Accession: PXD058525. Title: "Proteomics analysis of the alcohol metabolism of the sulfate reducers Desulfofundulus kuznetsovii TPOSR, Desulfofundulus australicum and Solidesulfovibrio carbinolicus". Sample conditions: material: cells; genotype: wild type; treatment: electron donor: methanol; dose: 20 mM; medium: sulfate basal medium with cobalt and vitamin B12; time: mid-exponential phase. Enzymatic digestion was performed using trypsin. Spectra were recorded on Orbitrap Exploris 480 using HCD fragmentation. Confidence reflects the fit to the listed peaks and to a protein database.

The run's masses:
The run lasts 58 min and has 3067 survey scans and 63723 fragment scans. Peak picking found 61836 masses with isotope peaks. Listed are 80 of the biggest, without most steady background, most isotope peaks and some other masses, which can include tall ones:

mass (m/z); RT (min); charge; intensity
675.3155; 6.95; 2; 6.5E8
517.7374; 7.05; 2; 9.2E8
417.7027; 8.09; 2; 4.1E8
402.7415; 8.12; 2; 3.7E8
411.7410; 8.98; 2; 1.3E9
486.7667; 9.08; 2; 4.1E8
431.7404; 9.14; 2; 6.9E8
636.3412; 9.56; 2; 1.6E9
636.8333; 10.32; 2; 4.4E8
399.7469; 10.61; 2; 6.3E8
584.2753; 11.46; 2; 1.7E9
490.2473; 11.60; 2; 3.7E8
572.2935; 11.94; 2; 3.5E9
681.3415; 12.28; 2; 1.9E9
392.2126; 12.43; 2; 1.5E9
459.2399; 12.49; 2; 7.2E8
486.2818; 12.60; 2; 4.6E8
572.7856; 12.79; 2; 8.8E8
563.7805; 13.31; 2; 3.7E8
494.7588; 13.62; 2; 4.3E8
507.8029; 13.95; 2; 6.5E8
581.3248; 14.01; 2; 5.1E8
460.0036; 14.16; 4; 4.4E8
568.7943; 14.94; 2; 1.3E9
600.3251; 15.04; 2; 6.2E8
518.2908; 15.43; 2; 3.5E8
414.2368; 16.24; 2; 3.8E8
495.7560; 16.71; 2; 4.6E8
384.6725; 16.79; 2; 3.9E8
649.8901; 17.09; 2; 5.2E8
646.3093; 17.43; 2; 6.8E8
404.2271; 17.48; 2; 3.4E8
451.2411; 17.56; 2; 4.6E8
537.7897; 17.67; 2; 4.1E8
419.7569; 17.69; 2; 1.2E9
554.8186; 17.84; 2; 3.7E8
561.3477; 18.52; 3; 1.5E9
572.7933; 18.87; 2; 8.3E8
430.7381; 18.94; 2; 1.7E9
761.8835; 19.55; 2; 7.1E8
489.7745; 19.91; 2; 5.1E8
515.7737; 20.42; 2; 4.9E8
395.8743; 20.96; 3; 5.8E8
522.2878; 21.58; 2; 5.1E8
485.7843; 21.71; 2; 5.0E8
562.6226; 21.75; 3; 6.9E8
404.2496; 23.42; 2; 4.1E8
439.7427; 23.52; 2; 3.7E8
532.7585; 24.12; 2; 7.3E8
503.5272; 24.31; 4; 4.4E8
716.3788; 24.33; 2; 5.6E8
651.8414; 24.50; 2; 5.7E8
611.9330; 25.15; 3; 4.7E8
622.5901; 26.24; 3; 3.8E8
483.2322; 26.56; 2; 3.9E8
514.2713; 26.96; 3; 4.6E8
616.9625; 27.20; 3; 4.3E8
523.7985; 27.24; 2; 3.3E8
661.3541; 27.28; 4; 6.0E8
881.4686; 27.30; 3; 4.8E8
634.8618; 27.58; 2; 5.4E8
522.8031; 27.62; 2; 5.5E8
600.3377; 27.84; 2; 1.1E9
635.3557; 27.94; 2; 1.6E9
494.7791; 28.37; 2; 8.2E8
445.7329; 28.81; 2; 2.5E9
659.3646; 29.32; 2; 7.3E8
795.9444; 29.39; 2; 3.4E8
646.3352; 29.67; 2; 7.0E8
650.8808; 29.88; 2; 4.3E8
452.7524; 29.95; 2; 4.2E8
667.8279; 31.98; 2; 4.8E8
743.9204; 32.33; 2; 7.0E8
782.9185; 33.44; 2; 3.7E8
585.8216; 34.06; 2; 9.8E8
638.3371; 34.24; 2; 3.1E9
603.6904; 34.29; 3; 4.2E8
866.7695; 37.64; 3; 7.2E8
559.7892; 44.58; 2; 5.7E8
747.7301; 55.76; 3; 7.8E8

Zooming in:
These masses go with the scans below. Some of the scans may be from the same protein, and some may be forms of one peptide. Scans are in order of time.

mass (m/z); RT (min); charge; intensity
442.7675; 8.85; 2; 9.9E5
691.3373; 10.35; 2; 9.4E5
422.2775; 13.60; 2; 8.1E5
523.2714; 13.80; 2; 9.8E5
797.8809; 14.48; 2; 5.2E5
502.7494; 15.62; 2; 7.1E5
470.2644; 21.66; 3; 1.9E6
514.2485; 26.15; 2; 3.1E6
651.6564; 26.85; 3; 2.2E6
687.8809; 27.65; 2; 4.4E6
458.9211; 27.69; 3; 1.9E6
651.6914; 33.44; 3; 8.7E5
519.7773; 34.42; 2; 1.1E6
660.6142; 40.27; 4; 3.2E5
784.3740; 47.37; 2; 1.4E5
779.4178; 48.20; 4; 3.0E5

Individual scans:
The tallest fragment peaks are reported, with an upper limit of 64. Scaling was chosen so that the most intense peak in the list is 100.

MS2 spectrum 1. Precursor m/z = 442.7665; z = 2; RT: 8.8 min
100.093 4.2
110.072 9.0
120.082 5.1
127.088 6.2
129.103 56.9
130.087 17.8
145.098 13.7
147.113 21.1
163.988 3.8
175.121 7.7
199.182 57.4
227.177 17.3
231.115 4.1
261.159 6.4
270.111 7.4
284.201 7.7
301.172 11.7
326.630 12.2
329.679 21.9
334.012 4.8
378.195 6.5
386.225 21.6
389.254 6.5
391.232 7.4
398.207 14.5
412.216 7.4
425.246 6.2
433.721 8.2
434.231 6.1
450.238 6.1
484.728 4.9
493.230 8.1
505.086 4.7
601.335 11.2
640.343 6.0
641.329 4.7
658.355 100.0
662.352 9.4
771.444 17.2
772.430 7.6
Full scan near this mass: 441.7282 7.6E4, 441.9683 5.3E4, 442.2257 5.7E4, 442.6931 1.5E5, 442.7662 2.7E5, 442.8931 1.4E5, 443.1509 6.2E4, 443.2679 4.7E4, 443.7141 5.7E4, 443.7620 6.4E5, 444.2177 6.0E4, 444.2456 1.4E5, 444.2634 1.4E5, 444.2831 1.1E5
Peak identities: 147.113 = y(1); 261.159 = y(2); 389.254 = y(3); 601.335 = y(5); 301.172 = y(5)^2+; 658.355 = y(6); 329.679 = y(6)^2+; 771.444 = y(7); 386.225 = y(7)^2+; 227.177 = b(2); 284.201 = b(3); 129.103 = y(1)-H2O; 130.087 = y(1)-NH3; 640.343 = y(6)-H2O; 641.329 = y(6)-NH3; 199.182 = a(2); 270.111 = int GPD; 398.207 = int GPDK
First choice: LLGPDKNK
Est. probability: 99%

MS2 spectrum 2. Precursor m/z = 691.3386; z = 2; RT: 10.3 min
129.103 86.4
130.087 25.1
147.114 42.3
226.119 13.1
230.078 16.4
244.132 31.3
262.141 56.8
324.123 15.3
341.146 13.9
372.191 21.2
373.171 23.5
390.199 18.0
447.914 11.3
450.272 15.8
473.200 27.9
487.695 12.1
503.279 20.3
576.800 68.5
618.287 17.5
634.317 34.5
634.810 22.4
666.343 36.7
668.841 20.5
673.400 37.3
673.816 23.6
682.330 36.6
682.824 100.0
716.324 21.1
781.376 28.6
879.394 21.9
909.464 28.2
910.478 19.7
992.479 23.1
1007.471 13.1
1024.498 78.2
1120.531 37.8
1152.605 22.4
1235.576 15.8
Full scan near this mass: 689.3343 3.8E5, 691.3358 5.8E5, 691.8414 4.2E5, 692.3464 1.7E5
Peak identities: 147.114 = y(1); 262.141 = y(2); 390.199 = y(3); 503.279 = y(4); 666.343 = y(5); 781.376 = y(6); 909.464 = y(7); 1024.498 = y(8); 1152.605 = y(9); 576.800 = y(9)^2+; 634.317 = y(10)^2+; 230.078 = b(2); 473.200 = b(4); 716.324 = b(6); 879.394 = b(7); 992.479 = b(8); 1120.531 = b(9); 1235.576 = b(10); 618.287 = b(10)^2+; 129.103 = y(1)-H2O; 130.087 = y(1)-NH3; 244.132 = y(2)-H2O; 372.191 = y(3)-H2O; 373.171 = y(3)-NH3; 1007.471 = y(8)-NH3; 341.146 = b(3)-NH3; 682.330 = parent-H2O^2+; 682.824 = parent-NH3^2+
First choice: NDKDKDYLQDK
Est. probability: 99%

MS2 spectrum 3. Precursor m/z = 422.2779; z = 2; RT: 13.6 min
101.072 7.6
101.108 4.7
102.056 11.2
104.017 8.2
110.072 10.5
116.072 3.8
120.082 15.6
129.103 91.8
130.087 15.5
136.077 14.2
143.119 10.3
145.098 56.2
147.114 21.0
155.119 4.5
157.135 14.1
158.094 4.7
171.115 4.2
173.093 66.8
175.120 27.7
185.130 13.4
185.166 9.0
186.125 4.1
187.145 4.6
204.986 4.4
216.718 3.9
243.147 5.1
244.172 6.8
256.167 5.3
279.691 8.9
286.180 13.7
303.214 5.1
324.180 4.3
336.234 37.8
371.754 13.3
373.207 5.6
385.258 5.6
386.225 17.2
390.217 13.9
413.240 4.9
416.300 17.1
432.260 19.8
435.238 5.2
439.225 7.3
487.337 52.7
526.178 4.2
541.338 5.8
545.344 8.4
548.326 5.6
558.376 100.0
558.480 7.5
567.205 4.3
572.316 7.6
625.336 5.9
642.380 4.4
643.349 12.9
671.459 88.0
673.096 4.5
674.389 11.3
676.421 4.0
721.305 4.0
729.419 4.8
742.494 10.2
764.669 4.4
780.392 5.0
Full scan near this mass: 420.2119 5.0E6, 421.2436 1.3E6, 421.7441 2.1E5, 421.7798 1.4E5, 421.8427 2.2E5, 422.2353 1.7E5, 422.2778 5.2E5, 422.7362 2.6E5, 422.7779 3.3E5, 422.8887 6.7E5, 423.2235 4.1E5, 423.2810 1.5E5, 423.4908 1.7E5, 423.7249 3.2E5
Peak identities: 175.120 = y(1); 303.214 = y(2); 416.300 = y(3); 487.337 = y(4); 244.172 = y(4)^2+; 558.376 = y(5); 279.691 = y(5)^2+; 671.459 = y(6); 336.234 = y(6)^2+; 742.494 = y(7); 371.754 = y(7)^2+; 173.093 = b(2); 286.180 = b(3); 541.338 = b(6); 158.094 = y(1)-NH3; 145.098 = a(2); 157.135 = int AL-CO; 185.130 = int AL; 256.167 = int ALA; 101.108 = immonium K
First choice: TALAALKR
Est. probability: 99%

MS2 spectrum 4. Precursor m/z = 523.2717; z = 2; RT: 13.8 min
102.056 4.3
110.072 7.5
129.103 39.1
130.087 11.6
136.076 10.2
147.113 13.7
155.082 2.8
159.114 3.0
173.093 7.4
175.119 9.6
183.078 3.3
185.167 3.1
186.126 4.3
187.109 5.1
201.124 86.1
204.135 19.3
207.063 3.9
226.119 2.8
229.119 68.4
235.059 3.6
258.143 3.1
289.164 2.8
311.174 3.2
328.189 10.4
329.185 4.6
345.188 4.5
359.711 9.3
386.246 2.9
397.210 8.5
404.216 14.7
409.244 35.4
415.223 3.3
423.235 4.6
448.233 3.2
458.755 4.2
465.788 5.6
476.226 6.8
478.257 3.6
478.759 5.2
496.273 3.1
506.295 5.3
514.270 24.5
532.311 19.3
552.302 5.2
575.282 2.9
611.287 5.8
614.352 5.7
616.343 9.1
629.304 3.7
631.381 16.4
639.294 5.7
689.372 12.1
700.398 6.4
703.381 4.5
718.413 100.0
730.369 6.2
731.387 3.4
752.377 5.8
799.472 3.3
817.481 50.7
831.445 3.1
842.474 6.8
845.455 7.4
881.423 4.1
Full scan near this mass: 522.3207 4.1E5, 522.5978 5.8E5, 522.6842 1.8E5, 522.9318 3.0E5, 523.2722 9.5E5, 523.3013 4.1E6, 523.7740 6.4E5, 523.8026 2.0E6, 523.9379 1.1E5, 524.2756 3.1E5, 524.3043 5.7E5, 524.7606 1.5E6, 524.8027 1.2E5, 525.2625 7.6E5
Peak identities: 147.113 = y(1); 552.302 = y(4); 689.372 = y(5); 345.188 = y(5)^2+; 845.455 = y(7); 423.235 = y(7)^2+; 458.755 = y(8)^2+; 129.103 = y(1)-H2O; 130.087 = y(1)-NH3; 258.143 = y(2)-H2O; 183.078 = b(2)-H2O; 476.226 = b(5)-H2O; 639.294 = b(6)-H2O; 752.377 = b(7)-H2O; 881.423 = b(8)-H2O; 102.056 = a(1); 173.093 = a(2); 514.270 = parent-H2O^2+; 110.072 = immonium H; 136.076 = immonium Y
First choice: EAGVHYLEK
Est. probability: 99%
Another precursor seems to contribute: DLVSVKAEGK [z=2] - 204.135 = y(2); 229.119 = b(2); 328.189 = b(3); 404.216 = y(4); 415.223 = b(4); 532.311 = y(5); 631.381 = y(6); 718.413 = y(7); 817.481 = y(8); 842.474 = b(8)

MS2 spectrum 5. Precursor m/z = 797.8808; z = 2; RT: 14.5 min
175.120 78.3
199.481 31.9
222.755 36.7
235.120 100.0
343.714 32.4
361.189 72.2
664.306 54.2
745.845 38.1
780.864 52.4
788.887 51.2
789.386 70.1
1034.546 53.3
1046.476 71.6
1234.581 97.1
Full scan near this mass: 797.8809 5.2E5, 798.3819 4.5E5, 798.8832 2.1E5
Peak identities: 175.120 = y(1); 361.189 = y(3); 1046.476 = y(10); 664.306 = b(6); 1234.581 = b(12); 745.845 = y(14)-NH3^2+; 788.887 = parent-H2O^2+; 789.386 = parent-H2O^2+ isotope
First choice: SAAYRDEAVAAEGER
Est. probability: 80%

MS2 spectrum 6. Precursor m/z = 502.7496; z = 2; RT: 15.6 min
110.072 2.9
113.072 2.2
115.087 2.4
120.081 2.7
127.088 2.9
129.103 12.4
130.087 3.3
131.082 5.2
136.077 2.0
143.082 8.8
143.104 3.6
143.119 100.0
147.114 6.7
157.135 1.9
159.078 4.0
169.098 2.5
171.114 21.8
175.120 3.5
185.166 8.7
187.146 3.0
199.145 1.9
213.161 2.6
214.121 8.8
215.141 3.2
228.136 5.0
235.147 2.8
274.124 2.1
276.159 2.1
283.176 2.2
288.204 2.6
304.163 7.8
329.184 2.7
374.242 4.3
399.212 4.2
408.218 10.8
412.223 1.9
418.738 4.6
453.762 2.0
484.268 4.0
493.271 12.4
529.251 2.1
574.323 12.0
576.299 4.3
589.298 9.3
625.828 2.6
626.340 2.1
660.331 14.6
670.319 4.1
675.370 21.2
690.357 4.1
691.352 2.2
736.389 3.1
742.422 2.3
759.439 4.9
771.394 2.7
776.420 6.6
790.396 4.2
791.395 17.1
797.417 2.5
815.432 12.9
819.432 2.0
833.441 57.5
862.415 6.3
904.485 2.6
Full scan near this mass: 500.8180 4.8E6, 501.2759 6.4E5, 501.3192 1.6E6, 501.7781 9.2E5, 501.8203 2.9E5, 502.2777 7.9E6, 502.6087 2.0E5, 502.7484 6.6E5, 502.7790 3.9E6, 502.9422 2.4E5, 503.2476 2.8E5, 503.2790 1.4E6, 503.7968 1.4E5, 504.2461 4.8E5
Peak identities: 175.120 = y(1); 304.163 = y(2); 589.298 = y(5); 660.331 = y(6); 862.415 = y(8); 143.082 = b(2); 214.121 = b(3); 115.087 = a(2)
First choice: AAAMAGIDER
Est. probability: 90%
Another precursor seems to contribute: GIGTTAENLK [z=2] - 147.114 = y(1); 171.114 = b(2); 228.136 = b(3); 329.184 = b(4); 374.242 = y(3); 574.323 = y(5); 675.370 = y(6); 776.420 = y(7); 833.441 = y(8)

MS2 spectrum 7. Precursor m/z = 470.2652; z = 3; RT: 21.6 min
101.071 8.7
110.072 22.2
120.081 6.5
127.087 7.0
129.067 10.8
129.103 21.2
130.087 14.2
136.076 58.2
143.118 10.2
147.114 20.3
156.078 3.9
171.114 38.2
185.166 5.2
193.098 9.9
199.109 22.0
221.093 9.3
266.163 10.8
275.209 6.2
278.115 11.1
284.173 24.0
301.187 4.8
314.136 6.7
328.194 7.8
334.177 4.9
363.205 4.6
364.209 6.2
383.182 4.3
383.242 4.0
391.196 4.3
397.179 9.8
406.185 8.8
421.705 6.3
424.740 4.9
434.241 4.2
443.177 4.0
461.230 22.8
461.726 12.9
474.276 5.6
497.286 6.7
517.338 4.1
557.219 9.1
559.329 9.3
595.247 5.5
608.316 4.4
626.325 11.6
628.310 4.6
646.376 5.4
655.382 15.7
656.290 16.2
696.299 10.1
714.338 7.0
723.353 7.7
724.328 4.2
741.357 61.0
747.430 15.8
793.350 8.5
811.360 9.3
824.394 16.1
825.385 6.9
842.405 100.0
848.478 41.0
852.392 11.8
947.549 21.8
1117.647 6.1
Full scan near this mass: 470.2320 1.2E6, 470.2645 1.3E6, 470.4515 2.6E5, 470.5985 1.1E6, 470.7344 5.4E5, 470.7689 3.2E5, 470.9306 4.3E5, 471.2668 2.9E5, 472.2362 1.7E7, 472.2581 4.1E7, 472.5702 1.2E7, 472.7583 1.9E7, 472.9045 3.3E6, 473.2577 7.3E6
Peak identities: 147.114 = y(1); 275.209 = y(2); 517.338 = y(4); 646.376 = y(5); 747.430 = y(6); 848.478 = y(7); 424.740 = y(7)^2+; 947.549 = y(8); 474.276 = y(8)^2+; 1117.647 = y(10); 559.329 = y(10)^2+; 129.067 = b(2); 129.103 = y(1)-H2O; 130.087 = y(1)-NH3; 101.071 = a(2); 278.115 = int GYG; 334.177 = int YGL; 391.196 = int GYGL; 136.076 = immonium Y
First choice: AGYGLVTTEELKK
Est. probability: 99%

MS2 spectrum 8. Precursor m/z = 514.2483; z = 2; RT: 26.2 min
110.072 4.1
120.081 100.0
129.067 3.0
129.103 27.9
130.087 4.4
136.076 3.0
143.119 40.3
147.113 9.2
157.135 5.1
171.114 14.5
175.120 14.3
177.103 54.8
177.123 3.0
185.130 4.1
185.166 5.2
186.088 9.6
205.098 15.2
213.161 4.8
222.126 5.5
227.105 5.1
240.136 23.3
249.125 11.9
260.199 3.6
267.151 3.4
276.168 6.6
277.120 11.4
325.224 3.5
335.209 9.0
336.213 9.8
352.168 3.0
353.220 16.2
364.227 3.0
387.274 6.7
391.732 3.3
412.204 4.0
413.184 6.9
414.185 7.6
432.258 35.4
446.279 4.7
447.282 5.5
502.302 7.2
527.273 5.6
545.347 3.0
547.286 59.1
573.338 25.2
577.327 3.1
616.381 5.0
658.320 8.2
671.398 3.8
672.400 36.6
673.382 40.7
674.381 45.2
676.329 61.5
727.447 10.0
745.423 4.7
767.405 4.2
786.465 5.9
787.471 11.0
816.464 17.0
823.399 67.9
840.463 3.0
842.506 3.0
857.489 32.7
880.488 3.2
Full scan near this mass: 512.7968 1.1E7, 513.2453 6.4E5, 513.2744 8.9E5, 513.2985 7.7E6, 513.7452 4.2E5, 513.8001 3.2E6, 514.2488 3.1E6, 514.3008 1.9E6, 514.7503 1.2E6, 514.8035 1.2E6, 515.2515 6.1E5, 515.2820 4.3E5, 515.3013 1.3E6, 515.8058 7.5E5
Peak identities: 175.120 = y(1); 276.168 = y(2); 432.258 = y(4); 547.286 = y(5); 676.329 = y(6); 823.399 = y(7); 412.204 = y(7)^2+; 205.098 = b(2); 352.168 = b(3); 658.320 = y(6)-H2O; 177.103 = a(2); 249.125 = int FE-CO; 277.120 = int FE; 120.081 = immonium F
First choice: GFFEDGVTR
Est. probability: 99%
Another precursor seems to contribute: VLAEAGISIR [z=2] - 213.161 = b(2); 545.347 = y(5); 616.381 = y(6); 745.423 = y(7); 816.464 = y(8)

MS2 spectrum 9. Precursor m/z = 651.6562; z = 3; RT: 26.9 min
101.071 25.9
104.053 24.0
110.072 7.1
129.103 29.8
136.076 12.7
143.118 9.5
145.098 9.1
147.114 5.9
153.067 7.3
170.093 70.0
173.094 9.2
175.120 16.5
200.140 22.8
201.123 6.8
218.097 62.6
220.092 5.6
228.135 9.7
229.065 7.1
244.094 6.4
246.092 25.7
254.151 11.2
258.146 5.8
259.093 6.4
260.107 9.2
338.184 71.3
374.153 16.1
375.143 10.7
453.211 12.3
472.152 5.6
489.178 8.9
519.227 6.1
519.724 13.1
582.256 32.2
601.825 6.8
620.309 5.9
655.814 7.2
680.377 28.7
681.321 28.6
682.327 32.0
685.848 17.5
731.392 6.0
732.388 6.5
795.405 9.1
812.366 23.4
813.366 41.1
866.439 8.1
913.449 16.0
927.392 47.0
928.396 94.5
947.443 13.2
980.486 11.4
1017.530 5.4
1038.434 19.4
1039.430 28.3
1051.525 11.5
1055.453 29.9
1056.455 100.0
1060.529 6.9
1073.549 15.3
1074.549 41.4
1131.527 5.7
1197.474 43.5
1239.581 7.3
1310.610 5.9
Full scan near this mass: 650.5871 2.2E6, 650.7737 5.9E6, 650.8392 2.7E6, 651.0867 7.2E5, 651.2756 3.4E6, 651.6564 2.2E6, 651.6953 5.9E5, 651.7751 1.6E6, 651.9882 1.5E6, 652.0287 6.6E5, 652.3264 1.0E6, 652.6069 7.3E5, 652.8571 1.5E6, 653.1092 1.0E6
Peak identities: 147.114 = y(1); 680.377 = y(6); 795.405 = y(7); 866.439 = y(8); 980.486 = y(9); 1051.525 = y(10); 1239.581 = y(12); 1310.610 = y(13); 655.814 = y(13)^2+; 173.094 = b(2); 129.103 = y(1)-H2O; 258.146 = y(2)-H2O; 254.151 = b(3)-H2O; 145.098 = a(2); 104.053 = immonium M; 110.072 = immonium H
First choice: ATVEEIAGMANADPAHVEK
Est. probability: 90%

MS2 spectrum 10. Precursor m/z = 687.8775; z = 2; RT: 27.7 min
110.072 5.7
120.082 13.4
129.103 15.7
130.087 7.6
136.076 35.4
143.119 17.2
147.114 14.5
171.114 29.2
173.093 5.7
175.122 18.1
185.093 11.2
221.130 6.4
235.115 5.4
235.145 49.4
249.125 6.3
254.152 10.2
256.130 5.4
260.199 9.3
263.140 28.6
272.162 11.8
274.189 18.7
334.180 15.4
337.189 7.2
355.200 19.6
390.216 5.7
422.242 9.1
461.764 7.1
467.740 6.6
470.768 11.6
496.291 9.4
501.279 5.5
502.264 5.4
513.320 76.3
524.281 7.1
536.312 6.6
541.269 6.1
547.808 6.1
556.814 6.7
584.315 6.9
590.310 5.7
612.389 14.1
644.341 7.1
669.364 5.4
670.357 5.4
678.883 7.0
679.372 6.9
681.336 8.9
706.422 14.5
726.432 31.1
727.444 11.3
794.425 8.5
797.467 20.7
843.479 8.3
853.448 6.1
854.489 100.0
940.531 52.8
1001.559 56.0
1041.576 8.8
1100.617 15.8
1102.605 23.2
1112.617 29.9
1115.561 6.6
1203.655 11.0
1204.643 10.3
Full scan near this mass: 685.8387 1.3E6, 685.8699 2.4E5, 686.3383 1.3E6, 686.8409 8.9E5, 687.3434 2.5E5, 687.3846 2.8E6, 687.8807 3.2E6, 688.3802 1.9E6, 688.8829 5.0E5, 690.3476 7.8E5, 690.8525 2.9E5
Peak identities: 147.114 = y(1); 260.199 = y(2); 536.312 = y(4); 706.422 = y(6); 843.479 = y(7); 422.242 = y(7)^2+; 940.531 = y(8); 470.768 = y(8)^2+; 1041.576 = y(9); 1112.617 = y(10); 556.814 = y(10)^2+; 263.140 = b(2); 334.180 = b(3); 1115.561 = b(10); 129.103 = y(1)-H2O; 130.087 = y(1)-NH3; 461.764 = y(8)-H2O^2+; 547.808 = y(10)-H2O^2+; 235.145 = a(2); 679.372 = parent-NH3^2+; 681.336 = int PHGIFE; 110.072 = immonium H; 120.082 = immonium F; 136.076 = immonium Y
First choice: YVATPHGIFELK
Est. probability: 99%
Another precursor seems to contribute: VATTFGANVPQLR [z=2] - 171.114 = b(2); 175.122 = y(1); 272.162 = b(3); 513.320 = y(4); 612.389 = y(5); 726.432 = y(6); 797.467 = y(7); 854.489 = y(8); 1001.559 = y(9); 1102.605 = y(10); 1203.655 = y(11)

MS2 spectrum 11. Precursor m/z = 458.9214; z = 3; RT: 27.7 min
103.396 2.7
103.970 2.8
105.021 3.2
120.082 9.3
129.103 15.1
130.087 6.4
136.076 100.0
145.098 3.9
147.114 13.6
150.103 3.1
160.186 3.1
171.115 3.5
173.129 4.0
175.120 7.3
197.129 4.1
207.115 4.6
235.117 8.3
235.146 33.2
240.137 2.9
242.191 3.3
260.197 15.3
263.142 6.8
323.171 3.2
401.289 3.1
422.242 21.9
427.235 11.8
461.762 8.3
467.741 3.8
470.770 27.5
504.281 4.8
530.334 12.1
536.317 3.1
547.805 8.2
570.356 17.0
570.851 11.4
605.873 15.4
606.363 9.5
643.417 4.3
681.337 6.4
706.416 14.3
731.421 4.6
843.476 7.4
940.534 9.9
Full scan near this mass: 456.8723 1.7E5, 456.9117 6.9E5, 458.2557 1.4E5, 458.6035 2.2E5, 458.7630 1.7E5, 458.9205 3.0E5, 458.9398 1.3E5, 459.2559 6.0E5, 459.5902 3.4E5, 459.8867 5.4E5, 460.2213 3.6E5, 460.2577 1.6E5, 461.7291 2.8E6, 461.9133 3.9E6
Same neutral mass as scan 10, in a different charge state and at about the same time. The peaks in common include that scan's y(1), y(2), y(4), y(6), y(7), y(7)^2+, y(8) and y(8)^2+.
Peak identities: 147.114 = y(1); 260.197 = y(2); 536.317 = y(4); 706.416 = y(6); 843.476 = y(7); 422.242 = y(7)^2+; 940.534 = y(8); 470.770 = y(8)^2+; 263.142 = b(2); 129.103 = y(1)-H2O; 130.087 = y(1)-NH3; 461.762 = y(8)-H2O^2+; 547.805 = y(10)-H2O^2+; 235.146 = a(2); 171.115 = int VA; 681.337 = int PHGIFE; 120.082 = immonium F; 136.076 = immonium Y
First choice: YVATPHGIFELK
Est. probability: 99%

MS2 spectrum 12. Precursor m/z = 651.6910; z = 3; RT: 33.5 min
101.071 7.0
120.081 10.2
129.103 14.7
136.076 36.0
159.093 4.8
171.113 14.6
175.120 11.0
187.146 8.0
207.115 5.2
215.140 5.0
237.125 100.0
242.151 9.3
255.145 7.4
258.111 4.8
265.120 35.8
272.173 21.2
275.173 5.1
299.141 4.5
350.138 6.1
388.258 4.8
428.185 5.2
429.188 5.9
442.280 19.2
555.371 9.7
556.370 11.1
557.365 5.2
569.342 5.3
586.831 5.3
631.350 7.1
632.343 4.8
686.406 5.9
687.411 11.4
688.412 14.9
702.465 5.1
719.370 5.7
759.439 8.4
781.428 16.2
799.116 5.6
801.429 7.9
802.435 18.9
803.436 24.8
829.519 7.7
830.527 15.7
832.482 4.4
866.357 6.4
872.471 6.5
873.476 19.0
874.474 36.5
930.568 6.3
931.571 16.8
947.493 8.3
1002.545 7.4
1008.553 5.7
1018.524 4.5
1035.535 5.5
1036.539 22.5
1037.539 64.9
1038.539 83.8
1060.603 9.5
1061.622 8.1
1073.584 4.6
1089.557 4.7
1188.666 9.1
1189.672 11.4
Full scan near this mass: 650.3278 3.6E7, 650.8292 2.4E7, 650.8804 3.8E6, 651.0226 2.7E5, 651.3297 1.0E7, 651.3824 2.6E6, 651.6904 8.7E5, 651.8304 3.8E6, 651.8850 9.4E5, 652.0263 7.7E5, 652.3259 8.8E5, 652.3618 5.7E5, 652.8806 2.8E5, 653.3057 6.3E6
Peak identities: 175.120 = y(1); 631.350 = y(5); 759.439 = y(6); 1002.545 = y(8); 1073.584 = y(9); 586.831 = y(10)^2+; 569.342 = b(5); 781.428 = b(7); 1008.553 = b(10); 719.370 = b(13)^2+; 159.093 = immonium W
First choice: GRIELPDVAGWKDELVR
Est. probability: 90%
Another precursor seems to contribute: TYYADMLGIPR [z=2] - 265.120 = b(2); 272.173 = y(2); 428.185 = b(3); 442.280 = y(4); 686.406 = y(6); 801.429 = y(7); 872.471 = y(8); 1035.535 = y(9)

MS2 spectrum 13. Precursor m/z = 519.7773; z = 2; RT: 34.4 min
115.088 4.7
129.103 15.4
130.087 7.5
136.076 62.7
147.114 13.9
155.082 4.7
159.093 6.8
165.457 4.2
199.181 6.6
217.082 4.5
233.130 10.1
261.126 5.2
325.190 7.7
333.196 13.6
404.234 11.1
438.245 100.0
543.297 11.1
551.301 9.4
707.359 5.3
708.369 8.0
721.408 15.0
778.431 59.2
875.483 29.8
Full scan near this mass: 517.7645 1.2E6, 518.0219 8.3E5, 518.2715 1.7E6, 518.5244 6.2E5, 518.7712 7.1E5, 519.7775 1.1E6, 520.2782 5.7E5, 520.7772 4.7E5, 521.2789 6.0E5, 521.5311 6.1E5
Peak identities: 147.114 = y(1); 333.196 = y(2); 404.234 = y(3); 551.301 = y(4); 721.408 = y(6); 778.431 = y(7); 875.483 = y(8); 438.245 = y(8)^2+; 261.126 = b(2); 129.103 = y(1)-H2O; 130.087 = y(1)-NH3; 233.130 = a(2); 155.082 = int PG; 325.190 = int PGGI; 543.297 = int PGGIFA; 136.076 = immonium Y; 159.093 = immonium W
First choice: YPGGIFAWK
Est. probability: 99%

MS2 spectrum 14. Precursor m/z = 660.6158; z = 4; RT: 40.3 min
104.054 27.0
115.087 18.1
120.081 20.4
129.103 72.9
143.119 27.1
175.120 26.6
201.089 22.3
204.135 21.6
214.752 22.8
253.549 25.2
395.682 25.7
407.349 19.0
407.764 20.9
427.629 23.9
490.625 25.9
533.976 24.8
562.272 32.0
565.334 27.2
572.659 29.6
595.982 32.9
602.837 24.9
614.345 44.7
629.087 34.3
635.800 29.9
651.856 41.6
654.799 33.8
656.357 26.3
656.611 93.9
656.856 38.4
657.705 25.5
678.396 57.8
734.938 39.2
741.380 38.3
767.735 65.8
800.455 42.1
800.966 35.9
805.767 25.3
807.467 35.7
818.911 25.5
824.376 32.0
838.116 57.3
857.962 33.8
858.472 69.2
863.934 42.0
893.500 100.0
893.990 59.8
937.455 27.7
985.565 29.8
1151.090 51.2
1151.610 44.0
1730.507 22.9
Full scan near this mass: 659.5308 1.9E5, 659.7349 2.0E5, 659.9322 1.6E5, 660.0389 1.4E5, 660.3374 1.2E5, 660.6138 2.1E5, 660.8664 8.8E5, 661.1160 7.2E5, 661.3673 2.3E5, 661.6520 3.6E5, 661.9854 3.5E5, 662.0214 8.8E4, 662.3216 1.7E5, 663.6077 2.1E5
Peak identities: 175.120 = y(1); 614.345 = y(10)^2+; 678.396 = y(11)^2+; 734.938 = y(12)^2+; 800.455 = y(13)^2+; 533.976 = y(13)^3+; 857.962 = y(14)^2+; 893.500 = y(15)^2+; 595.982 = y(15)^3+; 985.565 = y(17)^2+; 1151.090 = y(20)^2+; 767.735 = y(20)^3+; 741.380 = b(7); 656.357 = parent-NH3^4+; 104.054 = immonium M; 858.472 = y(14)^2+ isotope
First choice: KPISDEAIADMLKDELQINIARR
Est. probability: 90%

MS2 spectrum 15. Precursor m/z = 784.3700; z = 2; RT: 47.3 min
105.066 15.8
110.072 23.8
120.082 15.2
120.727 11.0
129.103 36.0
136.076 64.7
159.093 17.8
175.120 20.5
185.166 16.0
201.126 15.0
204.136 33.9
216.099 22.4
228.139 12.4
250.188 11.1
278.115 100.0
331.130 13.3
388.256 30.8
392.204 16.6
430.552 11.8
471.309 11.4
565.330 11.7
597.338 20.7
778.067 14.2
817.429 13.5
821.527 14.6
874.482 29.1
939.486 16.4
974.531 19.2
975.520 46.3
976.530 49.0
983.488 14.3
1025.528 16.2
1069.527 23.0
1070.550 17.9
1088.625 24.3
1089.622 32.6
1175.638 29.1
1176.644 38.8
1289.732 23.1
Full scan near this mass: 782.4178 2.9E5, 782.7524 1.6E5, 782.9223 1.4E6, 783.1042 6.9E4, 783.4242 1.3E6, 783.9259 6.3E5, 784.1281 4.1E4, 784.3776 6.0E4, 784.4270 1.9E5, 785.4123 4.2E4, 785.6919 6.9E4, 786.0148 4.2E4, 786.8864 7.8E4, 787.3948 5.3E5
Peak identities: nothing assigned
First choice: unassigned

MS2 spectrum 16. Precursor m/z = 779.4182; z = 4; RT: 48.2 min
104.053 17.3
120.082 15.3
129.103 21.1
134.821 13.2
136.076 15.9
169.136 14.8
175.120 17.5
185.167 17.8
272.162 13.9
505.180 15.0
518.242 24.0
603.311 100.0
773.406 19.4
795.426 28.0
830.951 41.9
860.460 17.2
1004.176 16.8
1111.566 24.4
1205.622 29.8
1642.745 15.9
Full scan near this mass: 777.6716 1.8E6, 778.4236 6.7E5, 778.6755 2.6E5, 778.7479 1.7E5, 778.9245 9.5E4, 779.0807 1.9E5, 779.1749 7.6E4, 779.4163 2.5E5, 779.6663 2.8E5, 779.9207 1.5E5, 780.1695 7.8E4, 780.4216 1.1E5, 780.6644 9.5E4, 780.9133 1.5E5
Peak identities: 175.120 = y(1); 518.242 = y(4); 1205.622 = y(10); 603.311 = y(10)^2+; 795.426 = y(14)^2+; 830.951 = y(15)^2+; 1111.566 = b(12); 272.162 = int IAS; 104.053 = immonium M
First choice: ASGLAVLTPDADVMIASALLPPLHKDPMDR
Est. probability: 60%

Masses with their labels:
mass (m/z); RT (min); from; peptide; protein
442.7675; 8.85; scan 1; LLGPDKNK; Methylamine utilization protein (A0A4P6HS95)
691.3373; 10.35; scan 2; NDKDKDYLQDK; rpoN
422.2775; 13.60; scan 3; TALAALKR; Spore protein YkvP/CgeB glycosyl transferase-like domain-containing protein (A0A4P6HNY7)
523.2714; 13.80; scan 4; EAGVHYLEK; Spore protein YkvP/CgeB glycosyl transferase-like domain-containing protein (A0A4P6HNY7)
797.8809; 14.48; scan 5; SAAYRDEAVAAEGER (uncertain); ABC transporter ATP-binding protein (A0A4P6I192), if the peptide is right
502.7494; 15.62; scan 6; AAAMAGIDER; ABC transporter ATP-binding protein (A0A4P6I192)
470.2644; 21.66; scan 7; AGYGLVTTEELKK; Methylamine utilization protein (A0A4P6HS95)
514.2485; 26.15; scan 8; GFFEDGVTR; rpoN
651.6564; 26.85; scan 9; ATVEEIAGMANADPAHVEK; rpoN
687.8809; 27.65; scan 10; YVATPHGIFELK; rpoN
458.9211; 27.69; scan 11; YVATPHGIFELK; rpoN
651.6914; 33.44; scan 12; GRIELPDVAGWKDELVR; VapC toxin family PIN domain ribonuclease (A0A4P6HTB1)
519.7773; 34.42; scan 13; YPGGIFAWK; Methylamine utilization protein (A0A4P6HS95)
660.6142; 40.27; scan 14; KPISDEAIADMLKDELQINIARR; rpoN
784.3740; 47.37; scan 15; unknown; -
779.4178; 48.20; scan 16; ASGLAVLTPDADVMIASALLPPLHKDPMDR (uncertain); VapC toxin family PIN domain ribonuclease (A0A4P6HTB1), if the peptide is right

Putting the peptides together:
- Scans 1, 7 and 13: 3 peptides of Methylamine utilization protein (C3Y92_13750, A0A4P6HS95, Solidesulfovibrio carbinolicus). These scans cover residues 206-218, 275-282 and 314-322 of its 332 residues.
- Scans 2, 8, 9, 10, 11 and 14: 5 peptides of RNA polymerase sigma-54 factor (rpoN, A0A4P6HLL3, Solidesulfovibrio carbinolicus). These scans cover residues 161-179, 310-320, 351-359, 387-398 and 433-455 of its 476 residues.
- Scans 3 and 4: 2 peptides of Spore protein YkvP/CgeB glycosyl transferase-like domain-containing protein (C3Y92_11330, A0A4P6HNY7, Solidesulfovibrio carbinolicus). These scans cover residues 324-332 and 496-503 of its 510 residues.